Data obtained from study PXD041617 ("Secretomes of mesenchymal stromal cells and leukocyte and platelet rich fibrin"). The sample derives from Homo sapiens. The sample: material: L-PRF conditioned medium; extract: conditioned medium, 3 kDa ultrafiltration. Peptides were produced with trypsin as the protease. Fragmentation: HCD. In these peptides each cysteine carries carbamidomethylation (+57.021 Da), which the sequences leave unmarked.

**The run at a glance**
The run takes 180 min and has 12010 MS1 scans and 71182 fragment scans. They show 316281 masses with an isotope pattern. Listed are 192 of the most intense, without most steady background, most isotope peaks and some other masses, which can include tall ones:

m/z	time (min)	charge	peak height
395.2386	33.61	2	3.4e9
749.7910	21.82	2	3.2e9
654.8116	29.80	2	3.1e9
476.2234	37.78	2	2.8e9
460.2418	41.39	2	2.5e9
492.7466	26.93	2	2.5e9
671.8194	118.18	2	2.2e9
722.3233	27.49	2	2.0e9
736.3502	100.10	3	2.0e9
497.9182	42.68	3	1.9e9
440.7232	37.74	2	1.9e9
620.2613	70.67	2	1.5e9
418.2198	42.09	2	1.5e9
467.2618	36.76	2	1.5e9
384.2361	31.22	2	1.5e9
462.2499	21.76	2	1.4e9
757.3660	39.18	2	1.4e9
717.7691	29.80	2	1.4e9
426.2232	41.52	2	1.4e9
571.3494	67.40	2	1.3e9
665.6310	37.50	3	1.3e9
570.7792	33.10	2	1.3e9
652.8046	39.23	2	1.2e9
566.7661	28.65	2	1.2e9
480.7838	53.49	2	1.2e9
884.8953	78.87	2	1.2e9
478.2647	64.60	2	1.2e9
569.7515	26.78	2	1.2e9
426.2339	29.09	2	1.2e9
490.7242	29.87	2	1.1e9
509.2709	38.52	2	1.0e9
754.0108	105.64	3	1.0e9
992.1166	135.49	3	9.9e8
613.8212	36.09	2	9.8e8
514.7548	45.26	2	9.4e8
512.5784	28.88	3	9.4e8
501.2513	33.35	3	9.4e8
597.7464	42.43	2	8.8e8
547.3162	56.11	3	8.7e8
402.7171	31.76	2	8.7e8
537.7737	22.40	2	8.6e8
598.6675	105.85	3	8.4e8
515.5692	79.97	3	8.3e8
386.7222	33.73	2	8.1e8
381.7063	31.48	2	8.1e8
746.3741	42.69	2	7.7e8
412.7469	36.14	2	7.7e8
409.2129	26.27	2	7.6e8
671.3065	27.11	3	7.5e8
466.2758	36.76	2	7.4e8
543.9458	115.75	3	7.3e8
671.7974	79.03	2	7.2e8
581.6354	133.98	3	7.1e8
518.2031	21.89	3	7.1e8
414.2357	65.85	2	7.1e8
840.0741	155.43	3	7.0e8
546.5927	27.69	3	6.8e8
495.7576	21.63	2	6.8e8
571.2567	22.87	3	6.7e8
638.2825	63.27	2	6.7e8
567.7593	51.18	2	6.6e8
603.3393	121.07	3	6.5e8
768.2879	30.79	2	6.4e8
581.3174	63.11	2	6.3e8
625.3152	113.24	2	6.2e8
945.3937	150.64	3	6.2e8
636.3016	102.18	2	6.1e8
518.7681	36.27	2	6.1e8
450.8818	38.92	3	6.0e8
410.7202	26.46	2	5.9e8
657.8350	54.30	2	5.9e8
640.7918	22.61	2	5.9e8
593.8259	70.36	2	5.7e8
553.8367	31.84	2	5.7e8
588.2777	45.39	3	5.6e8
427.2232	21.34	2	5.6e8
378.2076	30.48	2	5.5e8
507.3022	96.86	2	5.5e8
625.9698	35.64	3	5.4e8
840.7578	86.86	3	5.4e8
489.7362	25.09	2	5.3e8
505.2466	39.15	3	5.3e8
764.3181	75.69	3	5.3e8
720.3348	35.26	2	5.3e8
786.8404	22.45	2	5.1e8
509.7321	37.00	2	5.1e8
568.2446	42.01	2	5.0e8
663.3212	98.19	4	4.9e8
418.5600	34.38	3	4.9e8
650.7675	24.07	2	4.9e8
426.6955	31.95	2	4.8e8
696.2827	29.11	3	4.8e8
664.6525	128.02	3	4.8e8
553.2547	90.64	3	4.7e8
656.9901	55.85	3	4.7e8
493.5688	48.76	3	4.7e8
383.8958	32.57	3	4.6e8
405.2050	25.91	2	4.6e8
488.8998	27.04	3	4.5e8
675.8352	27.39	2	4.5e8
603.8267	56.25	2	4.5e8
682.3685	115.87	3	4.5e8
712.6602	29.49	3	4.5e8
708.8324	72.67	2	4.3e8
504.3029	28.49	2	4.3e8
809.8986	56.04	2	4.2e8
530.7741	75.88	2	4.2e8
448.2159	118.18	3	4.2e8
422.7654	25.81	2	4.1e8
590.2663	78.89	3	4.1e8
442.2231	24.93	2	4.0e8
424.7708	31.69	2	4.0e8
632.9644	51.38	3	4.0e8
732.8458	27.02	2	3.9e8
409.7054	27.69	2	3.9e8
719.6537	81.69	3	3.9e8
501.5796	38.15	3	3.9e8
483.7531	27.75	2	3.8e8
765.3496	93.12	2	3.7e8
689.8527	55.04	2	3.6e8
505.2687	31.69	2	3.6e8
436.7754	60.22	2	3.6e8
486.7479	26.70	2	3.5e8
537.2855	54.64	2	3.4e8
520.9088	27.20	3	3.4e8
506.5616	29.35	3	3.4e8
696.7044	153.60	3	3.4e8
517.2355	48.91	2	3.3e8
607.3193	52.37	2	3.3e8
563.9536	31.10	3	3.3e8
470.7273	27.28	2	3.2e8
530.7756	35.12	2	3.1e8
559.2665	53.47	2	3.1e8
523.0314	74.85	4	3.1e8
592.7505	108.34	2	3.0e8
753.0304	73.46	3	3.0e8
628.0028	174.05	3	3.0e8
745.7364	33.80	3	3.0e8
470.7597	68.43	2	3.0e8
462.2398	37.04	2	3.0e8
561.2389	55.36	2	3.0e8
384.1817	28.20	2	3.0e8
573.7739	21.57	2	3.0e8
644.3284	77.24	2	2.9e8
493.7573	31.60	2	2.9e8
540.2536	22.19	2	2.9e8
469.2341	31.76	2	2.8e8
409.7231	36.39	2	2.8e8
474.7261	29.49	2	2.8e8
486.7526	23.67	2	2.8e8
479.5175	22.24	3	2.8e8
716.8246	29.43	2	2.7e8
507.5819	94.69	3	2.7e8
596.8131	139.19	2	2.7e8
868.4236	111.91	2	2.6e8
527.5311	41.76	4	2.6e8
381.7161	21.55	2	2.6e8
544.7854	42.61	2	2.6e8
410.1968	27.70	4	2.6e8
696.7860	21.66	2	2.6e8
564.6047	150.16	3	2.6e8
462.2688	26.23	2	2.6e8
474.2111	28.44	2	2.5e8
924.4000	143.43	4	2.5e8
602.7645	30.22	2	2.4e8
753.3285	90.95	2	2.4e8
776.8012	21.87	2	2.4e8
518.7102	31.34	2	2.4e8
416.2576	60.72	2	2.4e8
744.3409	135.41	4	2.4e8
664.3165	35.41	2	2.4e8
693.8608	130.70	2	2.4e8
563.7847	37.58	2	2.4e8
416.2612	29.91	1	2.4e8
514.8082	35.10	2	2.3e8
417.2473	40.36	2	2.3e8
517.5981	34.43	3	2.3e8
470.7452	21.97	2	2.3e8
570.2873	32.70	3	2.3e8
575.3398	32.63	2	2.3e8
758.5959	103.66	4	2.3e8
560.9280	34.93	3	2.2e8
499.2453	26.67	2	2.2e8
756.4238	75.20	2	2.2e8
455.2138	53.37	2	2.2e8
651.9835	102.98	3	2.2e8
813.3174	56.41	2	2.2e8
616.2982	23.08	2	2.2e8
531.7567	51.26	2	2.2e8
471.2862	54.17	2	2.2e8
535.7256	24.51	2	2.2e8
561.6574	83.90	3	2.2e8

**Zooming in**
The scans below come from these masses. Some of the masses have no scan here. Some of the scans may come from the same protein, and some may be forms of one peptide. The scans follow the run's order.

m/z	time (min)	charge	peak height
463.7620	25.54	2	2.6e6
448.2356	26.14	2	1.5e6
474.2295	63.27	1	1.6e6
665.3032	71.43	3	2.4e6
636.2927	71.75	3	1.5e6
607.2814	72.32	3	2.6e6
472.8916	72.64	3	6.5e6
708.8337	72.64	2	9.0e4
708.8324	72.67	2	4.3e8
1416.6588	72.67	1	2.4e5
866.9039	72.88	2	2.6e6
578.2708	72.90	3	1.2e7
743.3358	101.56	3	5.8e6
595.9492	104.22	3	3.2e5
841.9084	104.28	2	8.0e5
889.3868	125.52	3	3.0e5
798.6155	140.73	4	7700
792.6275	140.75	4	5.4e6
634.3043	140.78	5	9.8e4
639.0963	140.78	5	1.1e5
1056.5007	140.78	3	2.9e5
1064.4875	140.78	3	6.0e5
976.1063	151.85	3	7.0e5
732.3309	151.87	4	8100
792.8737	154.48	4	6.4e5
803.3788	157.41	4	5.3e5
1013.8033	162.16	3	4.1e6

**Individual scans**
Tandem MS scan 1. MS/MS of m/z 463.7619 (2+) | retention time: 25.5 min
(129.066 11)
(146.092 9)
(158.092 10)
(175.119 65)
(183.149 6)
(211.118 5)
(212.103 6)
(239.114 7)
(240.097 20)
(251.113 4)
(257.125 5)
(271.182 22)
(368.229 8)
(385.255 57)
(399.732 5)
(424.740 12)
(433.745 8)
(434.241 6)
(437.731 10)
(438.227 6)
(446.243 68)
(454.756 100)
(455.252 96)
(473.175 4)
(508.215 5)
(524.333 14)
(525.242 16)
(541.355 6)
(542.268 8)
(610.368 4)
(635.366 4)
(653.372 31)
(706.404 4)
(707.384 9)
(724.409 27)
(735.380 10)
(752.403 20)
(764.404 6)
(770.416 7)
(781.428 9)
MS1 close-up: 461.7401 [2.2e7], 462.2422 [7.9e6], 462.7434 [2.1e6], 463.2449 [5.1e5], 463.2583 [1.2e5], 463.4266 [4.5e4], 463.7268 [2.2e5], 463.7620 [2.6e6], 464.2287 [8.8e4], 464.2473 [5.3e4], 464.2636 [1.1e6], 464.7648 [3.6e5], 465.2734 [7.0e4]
Call: QQERPIR
Chance of being right: 98%
From: Fibrinogen beta chain (FGB, P02675)
Fragment assignments:
y1 +R	175.119
y3 +PI	385.255
y4 +R	541.355
y4 2+	271.182
y6 2+ +QE	399.732
b2 +QQ	257.125
b4 +ER	542.268
b6 +PI	752.403
y1-NH3	158.092
y3-NH3	368.229
y4-NH3	524.333
y5-NH3	653.372
y6-NH3	781.428
b2-H2O	239.114
b2-NH3	240.097
b4-NH3	525.242
b6-NH3	735.380
a6	724.409
prec-H2O 2+	454.756
prec-NH3 2+	455.252

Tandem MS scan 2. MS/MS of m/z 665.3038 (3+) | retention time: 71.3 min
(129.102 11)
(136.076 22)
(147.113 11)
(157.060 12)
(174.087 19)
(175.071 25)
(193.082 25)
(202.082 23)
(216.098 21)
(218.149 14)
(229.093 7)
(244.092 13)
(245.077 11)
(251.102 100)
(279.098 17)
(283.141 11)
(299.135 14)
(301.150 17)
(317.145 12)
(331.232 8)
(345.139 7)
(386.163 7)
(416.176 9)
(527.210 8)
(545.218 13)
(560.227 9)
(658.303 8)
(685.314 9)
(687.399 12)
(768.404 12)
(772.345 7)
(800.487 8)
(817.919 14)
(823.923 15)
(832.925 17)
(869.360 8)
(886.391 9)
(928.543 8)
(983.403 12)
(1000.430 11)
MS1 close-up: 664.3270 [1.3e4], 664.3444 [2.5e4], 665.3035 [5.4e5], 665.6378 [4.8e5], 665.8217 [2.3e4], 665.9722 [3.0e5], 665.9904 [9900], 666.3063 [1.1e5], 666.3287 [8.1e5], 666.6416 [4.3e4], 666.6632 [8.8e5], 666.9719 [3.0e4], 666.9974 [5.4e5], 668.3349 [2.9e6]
Call: NSVDELNNNVEAVSQTSSS
Chance of being right: 99%
From: Fibrinogen beta chain (FGB, P02675)
Fragment assignments:
y2 +SS	193.082
b2 +NS	202.082
b3 +V	301.150
b4 +D	416.176
b5 +E	545.218
b6 +L	658.303
b7 +N	772.345
b8 +N	886.391
b9 +N	1000.430
y2-H2O	175.071
b3-H2O	283.141
b5-H2O	527.210
b8-NH3	869.360
b9-NH3	983.403
a2	174.087
int. SQT-H2O	299.135
int. SQT	317.145

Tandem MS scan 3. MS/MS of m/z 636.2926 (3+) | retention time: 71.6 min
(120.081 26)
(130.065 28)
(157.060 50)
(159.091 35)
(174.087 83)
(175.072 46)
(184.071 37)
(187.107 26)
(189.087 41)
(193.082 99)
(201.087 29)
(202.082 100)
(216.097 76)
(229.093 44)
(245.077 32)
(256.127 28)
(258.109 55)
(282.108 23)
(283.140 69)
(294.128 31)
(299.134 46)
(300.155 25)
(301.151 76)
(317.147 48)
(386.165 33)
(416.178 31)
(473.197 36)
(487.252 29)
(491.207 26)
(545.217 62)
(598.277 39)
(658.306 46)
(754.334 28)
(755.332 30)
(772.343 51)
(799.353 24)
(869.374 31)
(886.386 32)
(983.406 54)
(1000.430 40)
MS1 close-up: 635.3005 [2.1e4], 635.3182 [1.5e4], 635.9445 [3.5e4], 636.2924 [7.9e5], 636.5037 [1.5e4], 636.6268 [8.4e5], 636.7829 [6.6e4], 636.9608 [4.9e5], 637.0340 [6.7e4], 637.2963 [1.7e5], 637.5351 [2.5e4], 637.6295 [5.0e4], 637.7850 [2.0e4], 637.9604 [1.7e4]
Relative to scan 2, the neutral mass is about 87.03 Da lighter. The peaks in common include scan 2's b3, b4, b5, b6, b7, b8, b9 and y2.
Call: NSVDELNNNVEAVSQTSS
Chance of being right: 99%
From: Fibrinogen beta chain (FGB, P02675)
Fragment assignments:
y2 +SS	193.082
y3 +T	294.128
y17 3+	598.277
b2 +NS	202.082
b3 +V	301.151
b4 +D	416.178
b5 +E	545.217
b6 +L	658.306
b7 +N	772.343
b8 +N	886.386
b9 +N	1000.430
y2-H2O	175.072
y5-H2O	491.207
b2-H2O	184.071
b3-H2O	283.140
b7-H2O	754.334
b7-NH3	755.332
b8-NH3	869.374
b9-NH3	983.406
a2	174.087
int. SV	187.107
int. TS	189.087
int. EA	201.087
int. SQ	216.097
int. NN	229.093
int. DE	245.077
int. SQT-H2O	299.134
int. VEA	300.155
int. SQT	317.147

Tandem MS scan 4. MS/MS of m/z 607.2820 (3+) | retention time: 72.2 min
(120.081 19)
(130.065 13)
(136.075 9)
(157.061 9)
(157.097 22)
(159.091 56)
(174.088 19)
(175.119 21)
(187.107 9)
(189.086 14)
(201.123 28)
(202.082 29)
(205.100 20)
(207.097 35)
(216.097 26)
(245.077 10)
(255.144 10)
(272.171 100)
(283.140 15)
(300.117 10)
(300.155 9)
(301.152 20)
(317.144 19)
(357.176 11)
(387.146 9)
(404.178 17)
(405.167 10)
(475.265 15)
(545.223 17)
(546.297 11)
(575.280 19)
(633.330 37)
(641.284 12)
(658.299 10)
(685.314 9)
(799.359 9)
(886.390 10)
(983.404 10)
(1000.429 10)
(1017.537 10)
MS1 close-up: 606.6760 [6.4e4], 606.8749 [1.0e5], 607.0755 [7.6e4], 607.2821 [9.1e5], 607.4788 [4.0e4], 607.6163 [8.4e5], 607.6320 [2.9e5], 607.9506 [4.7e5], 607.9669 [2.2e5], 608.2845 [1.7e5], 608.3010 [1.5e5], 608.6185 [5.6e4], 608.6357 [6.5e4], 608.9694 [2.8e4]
Compared with scan 3, the neutral mass is about 87.03 Da lighter. Shared peaks include that scan's b2, b3, b5, b6, b8 and b9. Moved by the same mass: scan 3's y3 to 207.097 (y2 here).
Call: NSVDELNNNVEAVSQTS
Chance of being right: 90%
From: Fibrinogen beta chain (FGB, P02675)
Fragment assignments:
y2 +TS	207.097
b2 +NS	202.082
b3 +V	301.152
b5 +DE	545.223
b6 +L	658.299
b8 +NN	886.390
b9 +N	1000.429
y2-H2O	189.086
y3-H2O	317.144
y4-H2O	404.178
y4-NH3	405.167
b3-H2O	283.140
b6-NH3	641.284
b9-NH3	983.404
a2	174.088
int. VEA	300.155
int. ELN	357.176

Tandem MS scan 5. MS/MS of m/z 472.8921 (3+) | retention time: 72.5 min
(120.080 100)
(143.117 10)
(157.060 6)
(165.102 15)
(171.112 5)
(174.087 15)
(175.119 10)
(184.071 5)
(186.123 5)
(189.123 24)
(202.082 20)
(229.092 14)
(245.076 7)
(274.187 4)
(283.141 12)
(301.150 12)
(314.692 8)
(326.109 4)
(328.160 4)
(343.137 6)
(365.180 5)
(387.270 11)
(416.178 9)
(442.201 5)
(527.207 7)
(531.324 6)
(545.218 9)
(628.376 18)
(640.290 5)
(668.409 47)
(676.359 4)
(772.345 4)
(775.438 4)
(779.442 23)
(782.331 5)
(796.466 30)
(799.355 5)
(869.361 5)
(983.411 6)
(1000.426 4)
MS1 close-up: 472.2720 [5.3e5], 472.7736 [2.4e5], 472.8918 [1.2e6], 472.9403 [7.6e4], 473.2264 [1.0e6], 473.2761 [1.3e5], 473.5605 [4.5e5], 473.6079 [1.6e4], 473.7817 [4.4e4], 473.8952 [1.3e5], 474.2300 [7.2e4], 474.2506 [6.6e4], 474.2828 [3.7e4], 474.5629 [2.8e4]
Against scan 4, the neutral mass is about 403.17 Da lighter. Shared peaks include scan 4's b2, b3, b5 and b9.
Call: NSVDELNNNVEAV
Chance of being right: 99%
From: Fibrinogen beta chain (FGB, P02675)
Fragment assignments:
y2 +AV	189.123
b2 +NS	202.082
b3 +V	301.150
b4 +D	416.178
b5 +E	545.218
b7 +LN	772.345
b9 +NN	1000.426
y2-H2O	171.112
b2-H2O	184.071
b3-H2O	283.141
b5-H2O	527.207
b6-H2O	640.290
b8-NH3	869.361
b9-NH3	983.411
a2	174.087
int. NNV	328.160
int. NNN	343.137
int. NNNV	442.201

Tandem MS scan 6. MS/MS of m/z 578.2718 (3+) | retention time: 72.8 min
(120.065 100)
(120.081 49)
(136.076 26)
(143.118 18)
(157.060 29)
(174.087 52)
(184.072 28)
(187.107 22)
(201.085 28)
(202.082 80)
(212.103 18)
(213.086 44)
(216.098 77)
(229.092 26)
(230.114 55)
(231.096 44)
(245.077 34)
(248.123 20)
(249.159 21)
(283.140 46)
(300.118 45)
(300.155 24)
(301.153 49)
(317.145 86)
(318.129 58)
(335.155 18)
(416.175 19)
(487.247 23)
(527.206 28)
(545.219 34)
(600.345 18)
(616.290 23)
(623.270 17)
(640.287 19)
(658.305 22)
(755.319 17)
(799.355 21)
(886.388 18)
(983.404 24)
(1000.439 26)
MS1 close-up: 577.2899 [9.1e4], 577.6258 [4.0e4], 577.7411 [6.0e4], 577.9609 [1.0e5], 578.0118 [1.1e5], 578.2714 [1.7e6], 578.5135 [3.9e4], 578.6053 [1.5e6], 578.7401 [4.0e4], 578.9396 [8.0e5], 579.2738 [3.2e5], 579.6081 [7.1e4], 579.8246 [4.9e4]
Relative to scan 4, the neutral mass is about 87.03 Da lighter. Shared peaks include that scan's b2, b3, b5, b6, b8 and b9. Moved by the same mass: that scan's y2 to 120.065 (y1 here).
Call: NSVDELNNNVEAVSQT
Chance of being right: 99%
From: Fibrinogen beta chain (FGB, P02675)
Fragment assignments:
y1 +T	120.065
y2 +Q	248.123
y3 +S	335.155
b2 +NS	202.082
b3 +V	301.153
b4 +D	416.175
b5 +E	545.219
b6 +L	658.305
b8 +NN	886.388
b9 +N	1000.439
y2-H2O	230.114
y2-NH3	231.096
y3-H2O	317.145
y3-NH3	318.129
y5-H2O	487.247
y6-H2O	616.290
b2-H2O	184.072
b3-H2O	283.140
b5-H2O	527.206
b6-H2O	640.287
b7-NH3	755.319
b9-NH3	983.404
a2	174.087
int. SV	187.107
int. EA	201.085
int. SQ	216.098
int. NN	229.092
int. DE	245.077
int. VEA	300.155

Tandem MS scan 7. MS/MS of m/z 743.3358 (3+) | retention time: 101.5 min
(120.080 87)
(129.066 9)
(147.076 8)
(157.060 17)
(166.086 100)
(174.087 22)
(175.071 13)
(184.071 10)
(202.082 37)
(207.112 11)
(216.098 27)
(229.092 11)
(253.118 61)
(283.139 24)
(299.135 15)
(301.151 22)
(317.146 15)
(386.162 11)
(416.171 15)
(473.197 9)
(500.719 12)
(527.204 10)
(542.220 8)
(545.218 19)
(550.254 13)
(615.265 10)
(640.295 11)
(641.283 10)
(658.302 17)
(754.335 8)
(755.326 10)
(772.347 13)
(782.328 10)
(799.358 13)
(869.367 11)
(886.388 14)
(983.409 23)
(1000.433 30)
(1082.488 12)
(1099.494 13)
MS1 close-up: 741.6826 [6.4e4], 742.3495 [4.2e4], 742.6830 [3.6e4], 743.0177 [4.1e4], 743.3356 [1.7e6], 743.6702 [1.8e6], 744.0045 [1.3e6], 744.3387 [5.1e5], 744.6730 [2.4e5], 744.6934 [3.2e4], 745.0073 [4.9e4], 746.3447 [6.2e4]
Compared with scan 2, this peptide measures about 234.10 Da heavier. The peaks in common include that scan's b2, b3, b5, b6, b7, b8 and b9.
Call: NSVDELNNNVEAVSQTSSSSF
Chance of being right: 99%
From: Fibrinogen beta chain (FGB, P02675)
Fragment assignments:
y1 +F	166.086
y2 +S	253.118
y6	615.265
b2 +NS	202.082
b3 +V	301.151
b5 +DE	545.218
b6 +L	658.302
b7 +N	772.347
b8 +N	886.388
b9 +N	1000.433
b10 +V	1099.494
b2-H2O	184.071
b3-H2O	283.139
b5-H2O	527.204
b6-H2O	640.295
b6-NH3	641.283
b7-H2O	754.335
b7-NH3	755.326
b8-NH3	869.367
b9-NH3	983.409
a2	174.087
int. SS-CO	147.076
int. SS-H2O	157.060
int. SS	175.071
int. SQ	216.098
int. NN	229.092
int. SQT-H2O	299.135
int. SQT	317.146
immonium F	120.080

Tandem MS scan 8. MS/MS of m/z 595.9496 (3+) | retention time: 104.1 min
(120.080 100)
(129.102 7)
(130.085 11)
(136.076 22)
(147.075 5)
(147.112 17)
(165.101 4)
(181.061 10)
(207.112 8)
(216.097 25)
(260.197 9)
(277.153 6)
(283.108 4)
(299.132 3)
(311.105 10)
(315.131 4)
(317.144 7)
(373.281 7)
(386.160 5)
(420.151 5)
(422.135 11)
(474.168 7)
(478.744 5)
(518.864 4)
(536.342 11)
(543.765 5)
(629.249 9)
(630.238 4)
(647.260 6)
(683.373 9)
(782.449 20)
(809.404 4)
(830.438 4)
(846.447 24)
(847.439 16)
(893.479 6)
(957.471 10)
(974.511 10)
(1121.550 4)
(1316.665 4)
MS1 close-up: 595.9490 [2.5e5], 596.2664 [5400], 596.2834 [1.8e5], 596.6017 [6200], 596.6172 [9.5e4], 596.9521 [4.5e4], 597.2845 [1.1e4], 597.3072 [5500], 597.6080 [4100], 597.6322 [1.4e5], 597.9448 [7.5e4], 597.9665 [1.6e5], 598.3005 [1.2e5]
Call: SQTSSSSFQYM[+15.9949]YLLK
Chance of being right: 99%
From: Fibrinogen beta chain (FGB, P02675)
Fragment assignments:
y1 +K	147.112
y2 +L	260.197
y3 +L	373.281
y4 +Y	536.342
y5 +M[+15.9949]	683.373
y6 +Y	846.447
y7 +Q	974.511
y8 +F	1121.550
b2 +SQ	216.097
b3 +T	317.144
y1-H2O	129.102
y1-NH3	130.085
y7-NH3	957.471
b3-H2O	299.132
b4-H2O	386.160
b7-H2O	647.260
int. YL	277.153
int. YM[+15.9949]-CO	283.108
int. YM[+15.9949]	311.105
int. YM[+15.9949]Y	474.168
immonium F	120.080
immonium Y	136.076

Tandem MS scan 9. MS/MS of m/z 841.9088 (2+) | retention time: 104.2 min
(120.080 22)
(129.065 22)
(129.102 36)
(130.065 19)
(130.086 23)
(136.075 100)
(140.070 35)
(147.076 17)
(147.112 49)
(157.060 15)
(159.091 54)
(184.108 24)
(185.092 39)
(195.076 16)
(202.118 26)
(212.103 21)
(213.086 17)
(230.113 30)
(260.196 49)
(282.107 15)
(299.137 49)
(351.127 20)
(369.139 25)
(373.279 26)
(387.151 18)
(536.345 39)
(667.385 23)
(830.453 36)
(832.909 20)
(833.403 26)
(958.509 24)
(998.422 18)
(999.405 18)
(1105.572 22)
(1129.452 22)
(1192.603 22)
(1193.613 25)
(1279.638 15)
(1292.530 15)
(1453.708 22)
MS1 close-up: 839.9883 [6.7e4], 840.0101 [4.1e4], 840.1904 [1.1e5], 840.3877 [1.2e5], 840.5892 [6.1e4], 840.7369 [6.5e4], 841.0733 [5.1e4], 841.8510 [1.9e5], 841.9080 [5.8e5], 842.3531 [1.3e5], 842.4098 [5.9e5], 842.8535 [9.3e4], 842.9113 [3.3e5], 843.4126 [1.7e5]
Relative to scan 8, the neutral mass is about 103.02 Da lighter. The peaks in common include scan 8's y1, y2, y3 and y4.
Call: QTSSSSFQYMYLLK
Chance of being right: 99%
From: Fibrinogen beta chain (FGB, P02675)
Fragment assignments:
y1 +K	147.112
y2 +L	260.196
y3 +L	373.279
y4 +Y	536.345
y5 +M	667.385
y6 +Y	830.453
y7 +Q	958.509
y8 +F	1105.572
y9 +S	1192.603
y10 +S	1279.638
y12 +SS	1453.708
b2 +QT	230.113
y1-H2O	129.102
y1-NH3	130.086
b2-H2O	212.103
b2-NH3	213.086
b3-H2O	299.137
b4-NH3	387.151
b9-H2O	998.422
b9-NH3	999.405
b10-H2O	1129.452
b11-H2O	1292.530
a2	202.118
prec-H2O 2+	832.909
prec-NH3 2+	833.403
immonium F	120.080
immonium Y	136.075
y9 iso1	1193.613

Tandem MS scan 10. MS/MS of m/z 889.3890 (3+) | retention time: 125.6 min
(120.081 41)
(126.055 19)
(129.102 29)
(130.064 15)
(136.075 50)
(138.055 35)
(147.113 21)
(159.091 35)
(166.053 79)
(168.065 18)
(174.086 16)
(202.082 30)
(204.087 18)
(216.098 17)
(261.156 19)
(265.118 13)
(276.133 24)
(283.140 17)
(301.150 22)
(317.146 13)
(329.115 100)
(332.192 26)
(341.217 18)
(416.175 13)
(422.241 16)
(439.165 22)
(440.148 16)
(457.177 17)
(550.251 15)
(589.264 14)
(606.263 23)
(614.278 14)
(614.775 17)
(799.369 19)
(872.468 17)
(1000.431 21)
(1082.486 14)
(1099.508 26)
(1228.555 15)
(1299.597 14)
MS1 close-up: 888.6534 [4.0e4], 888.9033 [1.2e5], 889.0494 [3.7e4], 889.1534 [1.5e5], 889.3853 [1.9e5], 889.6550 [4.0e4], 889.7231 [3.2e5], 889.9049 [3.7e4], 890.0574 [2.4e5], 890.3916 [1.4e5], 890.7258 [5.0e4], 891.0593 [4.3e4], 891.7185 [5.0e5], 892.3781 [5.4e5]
Against scan 7, this peptide measures about 438.16 Da heavier. Shared peaks include that scan's b2, b3, b9 and b10.
Call: NSVDELNNNVEAVSQTSSSSFQYM[+15.9949]
Chance of being right: 90%
From: Fibrinogen beta chain (FGB, P02675)
Fragment assignments:
y1 +M[+15.9949]	166.053
y2 +Y	329.115
y3 +Q	457.177
b2 +NS	202.082
b3 +V	301.150
b4 +D	416.175
b9	1000.431
b10 +V	1099.508
b11 +E	1228.555
b12 +A	1299.597
y2-CH4SO	265.118
y3-H2O	439.165
y3-NH3	440.148
b3-H2O	283.140
b10-NH3	1082.486
a2	174.086
int. SQ	216.098
int. FQ	276.133
int. SQT	317.146
immonium F	120.081
immonium Y	136.075

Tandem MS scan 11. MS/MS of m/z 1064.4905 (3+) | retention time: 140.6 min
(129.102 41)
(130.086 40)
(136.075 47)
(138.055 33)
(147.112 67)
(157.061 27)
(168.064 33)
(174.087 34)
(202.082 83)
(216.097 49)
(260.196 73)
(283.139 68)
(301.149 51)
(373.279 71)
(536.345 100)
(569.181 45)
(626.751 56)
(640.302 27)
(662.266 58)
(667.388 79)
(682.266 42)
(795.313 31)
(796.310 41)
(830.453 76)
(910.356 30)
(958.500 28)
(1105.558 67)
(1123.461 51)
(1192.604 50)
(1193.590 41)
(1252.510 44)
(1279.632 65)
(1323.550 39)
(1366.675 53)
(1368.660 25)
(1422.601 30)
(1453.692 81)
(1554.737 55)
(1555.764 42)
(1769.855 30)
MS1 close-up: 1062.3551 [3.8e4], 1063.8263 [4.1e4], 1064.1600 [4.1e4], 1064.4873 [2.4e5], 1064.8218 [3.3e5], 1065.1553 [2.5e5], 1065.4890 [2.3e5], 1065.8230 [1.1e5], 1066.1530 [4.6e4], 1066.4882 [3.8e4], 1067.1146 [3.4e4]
Compared with scan 9, this peptide measures about 1508.65 Da heavier. Recurring here: scan 9's y4, y5, y6, y7, y8, y9, y10 and y12.
Call: NSVDELNNNVEAVSQTSSSSFQYMYLLK + an aluminium ion in place of three protons (+23.958 Da) (site open)
Chance of being right: 90%
From: Fibrinogen beta chain (FGB, P02675)
Fragment assignments:
y1 +K	147.112
y2 +L	260.196
y3 +L	373.279
y4 +Y	536.345
y5 +M	667.388
y6 +Y	830.453
y7 +Q	958.500
y8 +F	1105.558
y9 +S	1192.604
y10 +S	1279.632
y11 +S	1366.675
y12 +S	1453.692
y13 +T	1554.737
y15 +SQ	1769.855
b2 +NS	202.082
b3 +V	301.149
b5 +D[+23.9581]E	569.181
b6 +L	682.266
b7 +N	796.310
b8 +N	910.356
b10 +NV	1123.461
b11 +E	1252.510
b12 +A	1323.550
b13 +V	1422.601
y1-H2O	129.102
y1-NH3	130.086
b3-H2O	283.139
a2	174.087
int. SQ	216.097
immonium Y	136.075

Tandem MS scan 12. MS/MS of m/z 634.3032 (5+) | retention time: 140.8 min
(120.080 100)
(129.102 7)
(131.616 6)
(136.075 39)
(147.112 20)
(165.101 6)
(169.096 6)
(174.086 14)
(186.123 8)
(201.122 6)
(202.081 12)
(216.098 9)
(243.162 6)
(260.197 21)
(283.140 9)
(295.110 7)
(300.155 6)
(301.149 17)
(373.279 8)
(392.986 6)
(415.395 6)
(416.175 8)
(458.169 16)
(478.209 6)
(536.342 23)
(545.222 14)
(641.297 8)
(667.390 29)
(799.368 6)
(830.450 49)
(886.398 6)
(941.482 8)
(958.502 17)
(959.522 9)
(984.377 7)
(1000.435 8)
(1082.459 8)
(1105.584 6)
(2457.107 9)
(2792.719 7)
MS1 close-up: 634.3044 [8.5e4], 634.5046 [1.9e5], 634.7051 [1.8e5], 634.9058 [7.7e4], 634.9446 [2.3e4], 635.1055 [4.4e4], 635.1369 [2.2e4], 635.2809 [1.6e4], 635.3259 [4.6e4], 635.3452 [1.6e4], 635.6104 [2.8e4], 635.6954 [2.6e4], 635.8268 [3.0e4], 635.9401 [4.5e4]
Compared with scan 11, this peptide measures about 23.97 Da lighter. Recurring here: scan 11's b3, y1, y2, y3, y4, y5, y6 and y7. Shifted by that mass: scan 11's b5 to 545.222, b8 to 886.398.
Call: NSVDELNNNVEAVSQTSSSSFQYMYLLK
Chance of being right: 99%
From: Fibrinogen beta chain (FGB, P02675)
Fragment assignments:
y1 +K	147.112
y2 +L	260.197
y3 +L	373.279
y4 +Y	536.342
y5 +M	667.390
y6 +Y	830.450
y7 +Q	958.502
y8 +F	1105.584
b2 +NS	202.081
b3 +V	301.149
b4 +D	416.175
b5 +E	545.222
b8 +LNN	886.398
b9 +N	1000.435
y1-H2O	129.102
y7-NH3	941.482
b3-H2O	283.140
b10-NH3	1082.459
a2	174.086
int. SQ	216.098
int. YM	295.110
int. VEA	300.155
immonium F	120.080
immonium Y	136.075

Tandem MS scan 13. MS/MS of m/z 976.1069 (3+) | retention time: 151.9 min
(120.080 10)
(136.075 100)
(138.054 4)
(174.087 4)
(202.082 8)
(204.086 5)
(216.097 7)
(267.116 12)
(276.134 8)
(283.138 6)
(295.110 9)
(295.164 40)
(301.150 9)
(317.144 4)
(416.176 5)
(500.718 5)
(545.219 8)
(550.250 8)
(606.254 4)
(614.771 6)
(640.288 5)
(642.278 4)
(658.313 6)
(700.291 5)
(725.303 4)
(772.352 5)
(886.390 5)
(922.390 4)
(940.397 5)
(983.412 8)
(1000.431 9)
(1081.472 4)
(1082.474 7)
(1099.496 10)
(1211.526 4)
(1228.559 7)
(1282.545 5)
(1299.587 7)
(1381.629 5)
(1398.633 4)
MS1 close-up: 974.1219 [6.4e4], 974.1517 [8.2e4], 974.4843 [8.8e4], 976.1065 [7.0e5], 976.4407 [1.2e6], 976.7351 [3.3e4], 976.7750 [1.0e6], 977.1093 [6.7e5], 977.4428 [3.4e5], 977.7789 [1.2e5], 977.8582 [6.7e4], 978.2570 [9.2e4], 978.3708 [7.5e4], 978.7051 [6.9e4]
Compared with scan 12, the neutral mass is about 241.18 Da lighter. Shared peaks include scan 12's b2, b3, b4, b5, b8 and b9. Shifted by that mass: that scan's y4 to 295.164 (y2 here).
Call: NSVDELNNNVEAVSQTSSSSFQYMYL
Chance of being right: 99%
From: Fibrinogen beta chain (FGB, P02675)
Fragment assignments:
y2 +YL	295.164
b2 +NS	202.082
b3 +V	301.150
b4 +D	416.176
b5 +E	545.219
b6 +L	658.313
b7 +N	772.352
b8 +N	886.390
b9 +N	1000.431
b10 +V	1099.496
b11 +E	1228.559
b12 +A	1299.587
b13 +V	1398.633
y5-NH3	700.291
b3-H2O	283.138
b6-H2O	640.288
b9-NH3	983.412
b10-H2O	1081.472
b10-NH3	1082.474
b11-NH3	1211.526
b12-NH3	1282.545
b13-NH3	1381.629
a2	174.087
int. SQ	216.097
int. YM-CO	267.116
int. FQ	276.134
int. YM	295.110
int. SQT	317.144
immonium F	120.080
immonium Y	136.075

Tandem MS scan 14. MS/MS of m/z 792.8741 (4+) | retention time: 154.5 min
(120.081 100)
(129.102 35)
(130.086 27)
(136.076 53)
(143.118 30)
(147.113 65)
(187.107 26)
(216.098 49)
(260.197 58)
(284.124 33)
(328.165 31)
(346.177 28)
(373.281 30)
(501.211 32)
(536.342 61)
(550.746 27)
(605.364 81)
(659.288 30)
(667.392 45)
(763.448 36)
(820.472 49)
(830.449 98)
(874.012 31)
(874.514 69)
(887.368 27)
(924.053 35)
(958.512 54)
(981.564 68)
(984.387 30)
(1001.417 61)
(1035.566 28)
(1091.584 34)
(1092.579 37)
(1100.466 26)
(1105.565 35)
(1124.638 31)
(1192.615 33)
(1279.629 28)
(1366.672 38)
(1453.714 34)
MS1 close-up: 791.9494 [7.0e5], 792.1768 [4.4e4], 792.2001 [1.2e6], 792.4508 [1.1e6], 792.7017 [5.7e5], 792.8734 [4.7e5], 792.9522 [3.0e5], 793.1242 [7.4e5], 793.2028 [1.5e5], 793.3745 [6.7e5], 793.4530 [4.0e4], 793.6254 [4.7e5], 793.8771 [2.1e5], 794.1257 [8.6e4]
Compared with scan 12, the neutral mass is about 0.99 Da heavier. The peaks in common include that scan's y1, y2, y3, y4, y5, y6, y7 and y8. Shifted by that mass: scan 12's b8 to 887.368, b9 to 1001.417.
Call: N[+0.9840]SVDELNNNVEAVSQTSSSSFQYMYLLK
Chance of being right: 95%
From: Fibrinogen beta chain (FGB, P02675)
Fragment assignments:
y1 +K	147.113
y2 +L	260.197
y3 +L	373.281
y4 +Y	536.342
y5 +M	667.392
y6 +Y	830.449
y7 +Q	958.512
y8 +F	1105.565
y9 +S	1192.615
y10 +S	1279.629
y11 +S	1366.672
y12 +S	1453.714
b6	659.288
b8 +NN	887.368
b9 +N	1001.417
b10 +V	1100.466
y1-H2O	129.102
y1-NH3	130.086
b3-H2O	284.124
b9-NH3	984.387
int. SV	187.107
int. SQ	216.098
immonium F	120.081
immonium Y	136.076

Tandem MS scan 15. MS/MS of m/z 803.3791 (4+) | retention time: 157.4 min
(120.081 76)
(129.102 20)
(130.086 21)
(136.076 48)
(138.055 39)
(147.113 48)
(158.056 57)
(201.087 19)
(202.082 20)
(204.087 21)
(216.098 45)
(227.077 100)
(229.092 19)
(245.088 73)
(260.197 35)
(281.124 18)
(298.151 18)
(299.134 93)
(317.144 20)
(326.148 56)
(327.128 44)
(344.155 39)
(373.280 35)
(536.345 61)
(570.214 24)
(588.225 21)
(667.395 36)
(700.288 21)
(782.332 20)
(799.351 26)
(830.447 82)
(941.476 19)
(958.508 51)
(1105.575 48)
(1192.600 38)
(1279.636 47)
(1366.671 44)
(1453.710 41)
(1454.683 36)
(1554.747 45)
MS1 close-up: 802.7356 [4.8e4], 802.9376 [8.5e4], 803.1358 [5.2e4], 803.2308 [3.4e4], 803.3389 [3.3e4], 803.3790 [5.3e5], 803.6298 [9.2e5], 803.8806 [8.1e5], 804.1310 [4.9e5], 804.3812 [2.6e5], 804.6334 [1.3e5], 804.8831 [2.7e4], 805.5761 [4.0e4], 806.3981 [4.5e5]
Relative to scan 12, this peptide measures about 43.01 Da heavier. Shared peaks include that scan's y1, y2, y3, y4, y6, y7 and y8. Shifted by that mass: that scan's b2 to 245.088, b3 to 344.155, b5 to 588.225.
Call: [+43.0058]-NSVDELNNNVEAVSQTSSSSFQYMYLLK
Chance of being right: 90%
From: Fibrinogen beta chain (FGB, P02675)
Fragment assignments:
y1 +K	147.113
y2 +L	260.197
y3 +L	373.280
y4 +Y	536.345
y6 +YM	830.447
y7 +Q	958.508
y8 +F	1105.575
y9 +S	1192.600
y10 +S	1279.636
y11 +S	1366.671
y12 +S	1453.710
y13 +T	1554.747
b1 +[+43.0058]-N	158.056
b2 +S	245.088
b3 +V	344.155
b5 +DE	588.225
y1-H2O	129.102
y1-NH3	130.086
y7-NH3	941.476
b2-H2O	227.077
b3-H2O	326.148
b3-NH3	327.128
b5-H2O	570.214
int. EA	201.087
int. SQ	216.098
int. NN	229.092
int. SQT-H2O	299.134
int. SQT	317.144
immonium F	120.081
immonium Y	136.076

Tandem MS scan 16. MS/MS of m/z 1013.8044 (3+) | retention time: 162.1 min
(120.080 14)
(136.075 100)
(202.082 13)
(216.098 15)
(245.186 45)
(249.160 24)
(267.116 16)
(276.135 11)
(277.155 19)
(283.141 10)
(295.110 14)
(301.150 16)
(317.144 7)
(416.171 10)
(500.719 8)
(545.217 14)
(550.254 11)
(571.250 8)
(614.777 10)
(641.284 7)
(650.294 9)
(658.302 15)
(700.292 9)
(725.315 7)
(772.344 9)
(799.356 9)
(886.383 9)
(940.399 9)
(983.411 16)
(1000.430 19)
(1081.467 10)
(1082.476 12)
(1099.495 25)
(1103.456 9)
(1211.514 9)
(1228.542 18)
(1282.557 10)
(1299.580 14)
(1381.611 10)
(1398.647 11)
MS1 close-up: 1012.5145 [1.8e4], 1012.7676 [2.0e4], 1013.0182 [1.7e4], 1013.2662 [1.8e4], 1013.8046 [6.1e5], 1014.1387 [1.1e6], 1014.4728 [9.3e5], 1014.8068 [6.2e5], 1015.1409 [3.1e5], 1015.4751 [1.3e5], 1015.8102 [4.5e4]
Compared with scan 13, the neutral mass is about 113.09 Da heavier. Recurring here: that scan's b6, b7, b8, b9, b10, b11, b12 and b13.
Call: NSVDELNNNVEAVSQTSSSSFQYMYLL
Chance of being right: 99%
From: Fibrinogen beta chain (FGB, P02675)
Fragment assignments:
y2 +LL	245.186
b2 +NS	202.082
b3 +V	301.150
b4 +D	416.171
b5 +E	545.217
b6 +L	658.302
b7 +N	772.344
b8 +N	886.383
b9 +N	1000.430
b10 +V	1099.495
b11 +E	1228.542
b12 +A	1299.580
b13 +V	1398.647
b3-H2O	283.141
b6-NH3	641.284
b9-NH3	983.411
b10-NH3	1082.476
b11-NH3	1211.514
b12-NH3	1282.557
b13-NH3	1381.611
int. SQ	216.098
int. YL-CO	249.160
int. YM-CO	267.116
int. FQ	276.135
int. YL	277.155
int. YM	295.110
int. SQT	317.144
immonium F	120.080
immonium Y	136.075

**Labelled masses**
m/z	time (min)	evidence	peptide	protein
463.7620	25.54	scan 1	QQERPIR	FGB
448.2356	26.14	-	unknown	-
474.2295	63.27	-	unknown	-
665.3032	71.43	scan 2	NSVDELNNNVEAVSQTSSS	FGB
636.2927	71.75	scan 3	NSVDELNNNVEAVSQTSS	FGB
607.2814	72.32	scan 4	NSVDELNNNVEAVSQTS	FGB
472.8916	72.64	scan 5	NSVDELNNNVEAV	FGB
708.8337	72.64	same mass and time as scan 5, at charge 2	NSVDELNNNVEAV	FGB
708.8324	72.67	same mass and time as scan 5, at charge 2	NSVDELNNNVEAV	FGB
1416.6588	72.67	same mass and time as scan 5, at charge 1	NSVDELNNNVEAV	FGB
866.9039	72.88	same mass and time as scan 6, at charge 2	NSVDELNNNVEAVSQT	FGB
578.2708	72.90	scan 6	NSVDELNNNVEAVSQT	FGB
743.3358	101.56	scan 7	NSVDELNNNVEAVSQTSSSSF	FGB
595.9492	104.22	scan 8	SQTSSSSFQYM[+15.9949]YLLK	FGB
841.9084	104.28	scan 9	QTSSSSFQYMYLLK	FGB
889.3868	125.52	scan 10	NSVDELNNNVEAVSQTSSSSFQYM[+15.9949]	FGB
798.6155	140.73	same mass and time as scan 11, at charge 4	NSVDELNNNVEAVSQTSSSSFQYMYLLK + an aluminium ion in place of three protons (+23.958 Da) (site open)	FGB
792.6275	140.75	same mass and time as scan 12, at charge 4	NSVDELNNNVEAVSQTSSSSFQYMYLLK	FGB
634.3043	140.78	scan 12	NSVDELNNNVEAVSQTSSSSFQYMYLLK	FGB
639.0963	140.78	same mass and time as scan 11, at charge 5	NSVDELNNNVEAVSQTSSSSFQYMYLLK plus an aluminium ion in place of three protons (+23.958 Da), site not determined	FGB
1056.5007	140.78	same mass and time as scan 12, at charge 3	NSVDELNNNVEAVSQTSSSSFQYMYLLK	FGB
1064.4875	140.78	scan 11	NSVDELNNNVEAVSQTSSSSFQYMYLLK and an aluminium ion in place of three protons (+23.958 Da), position not fixed by the fragments	FGB
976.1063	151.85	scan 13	NSVDELNNNVEAVSQTSSSSFQYMYL	FGB
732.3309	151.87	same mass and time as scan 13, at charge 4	NSVDELNNNVEAVSQTSSSSFQYMYL	FGB
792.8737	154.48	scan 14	N[+0.9840]SVDELNNNVEAVSQTSSSSFQYMYLLK	FGB
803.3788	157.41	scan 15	[+43.0058]-NSVDELNNNVEAVSQTSSSSFQYMYLLK	FGB
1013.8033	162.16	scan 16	NSVDELNNNVEAVSQTSSSSFQYMYLL	FGB

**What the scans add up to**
- Scans 1, 2, 3, 4, 5, 6, 7, 8, 9, 10, 11, 12, 13, 14, 15 and 16: 13 peptides of Fibrinogen beta chain (FGB, P02675). These scans cover residues 118-152 of its 491 residues.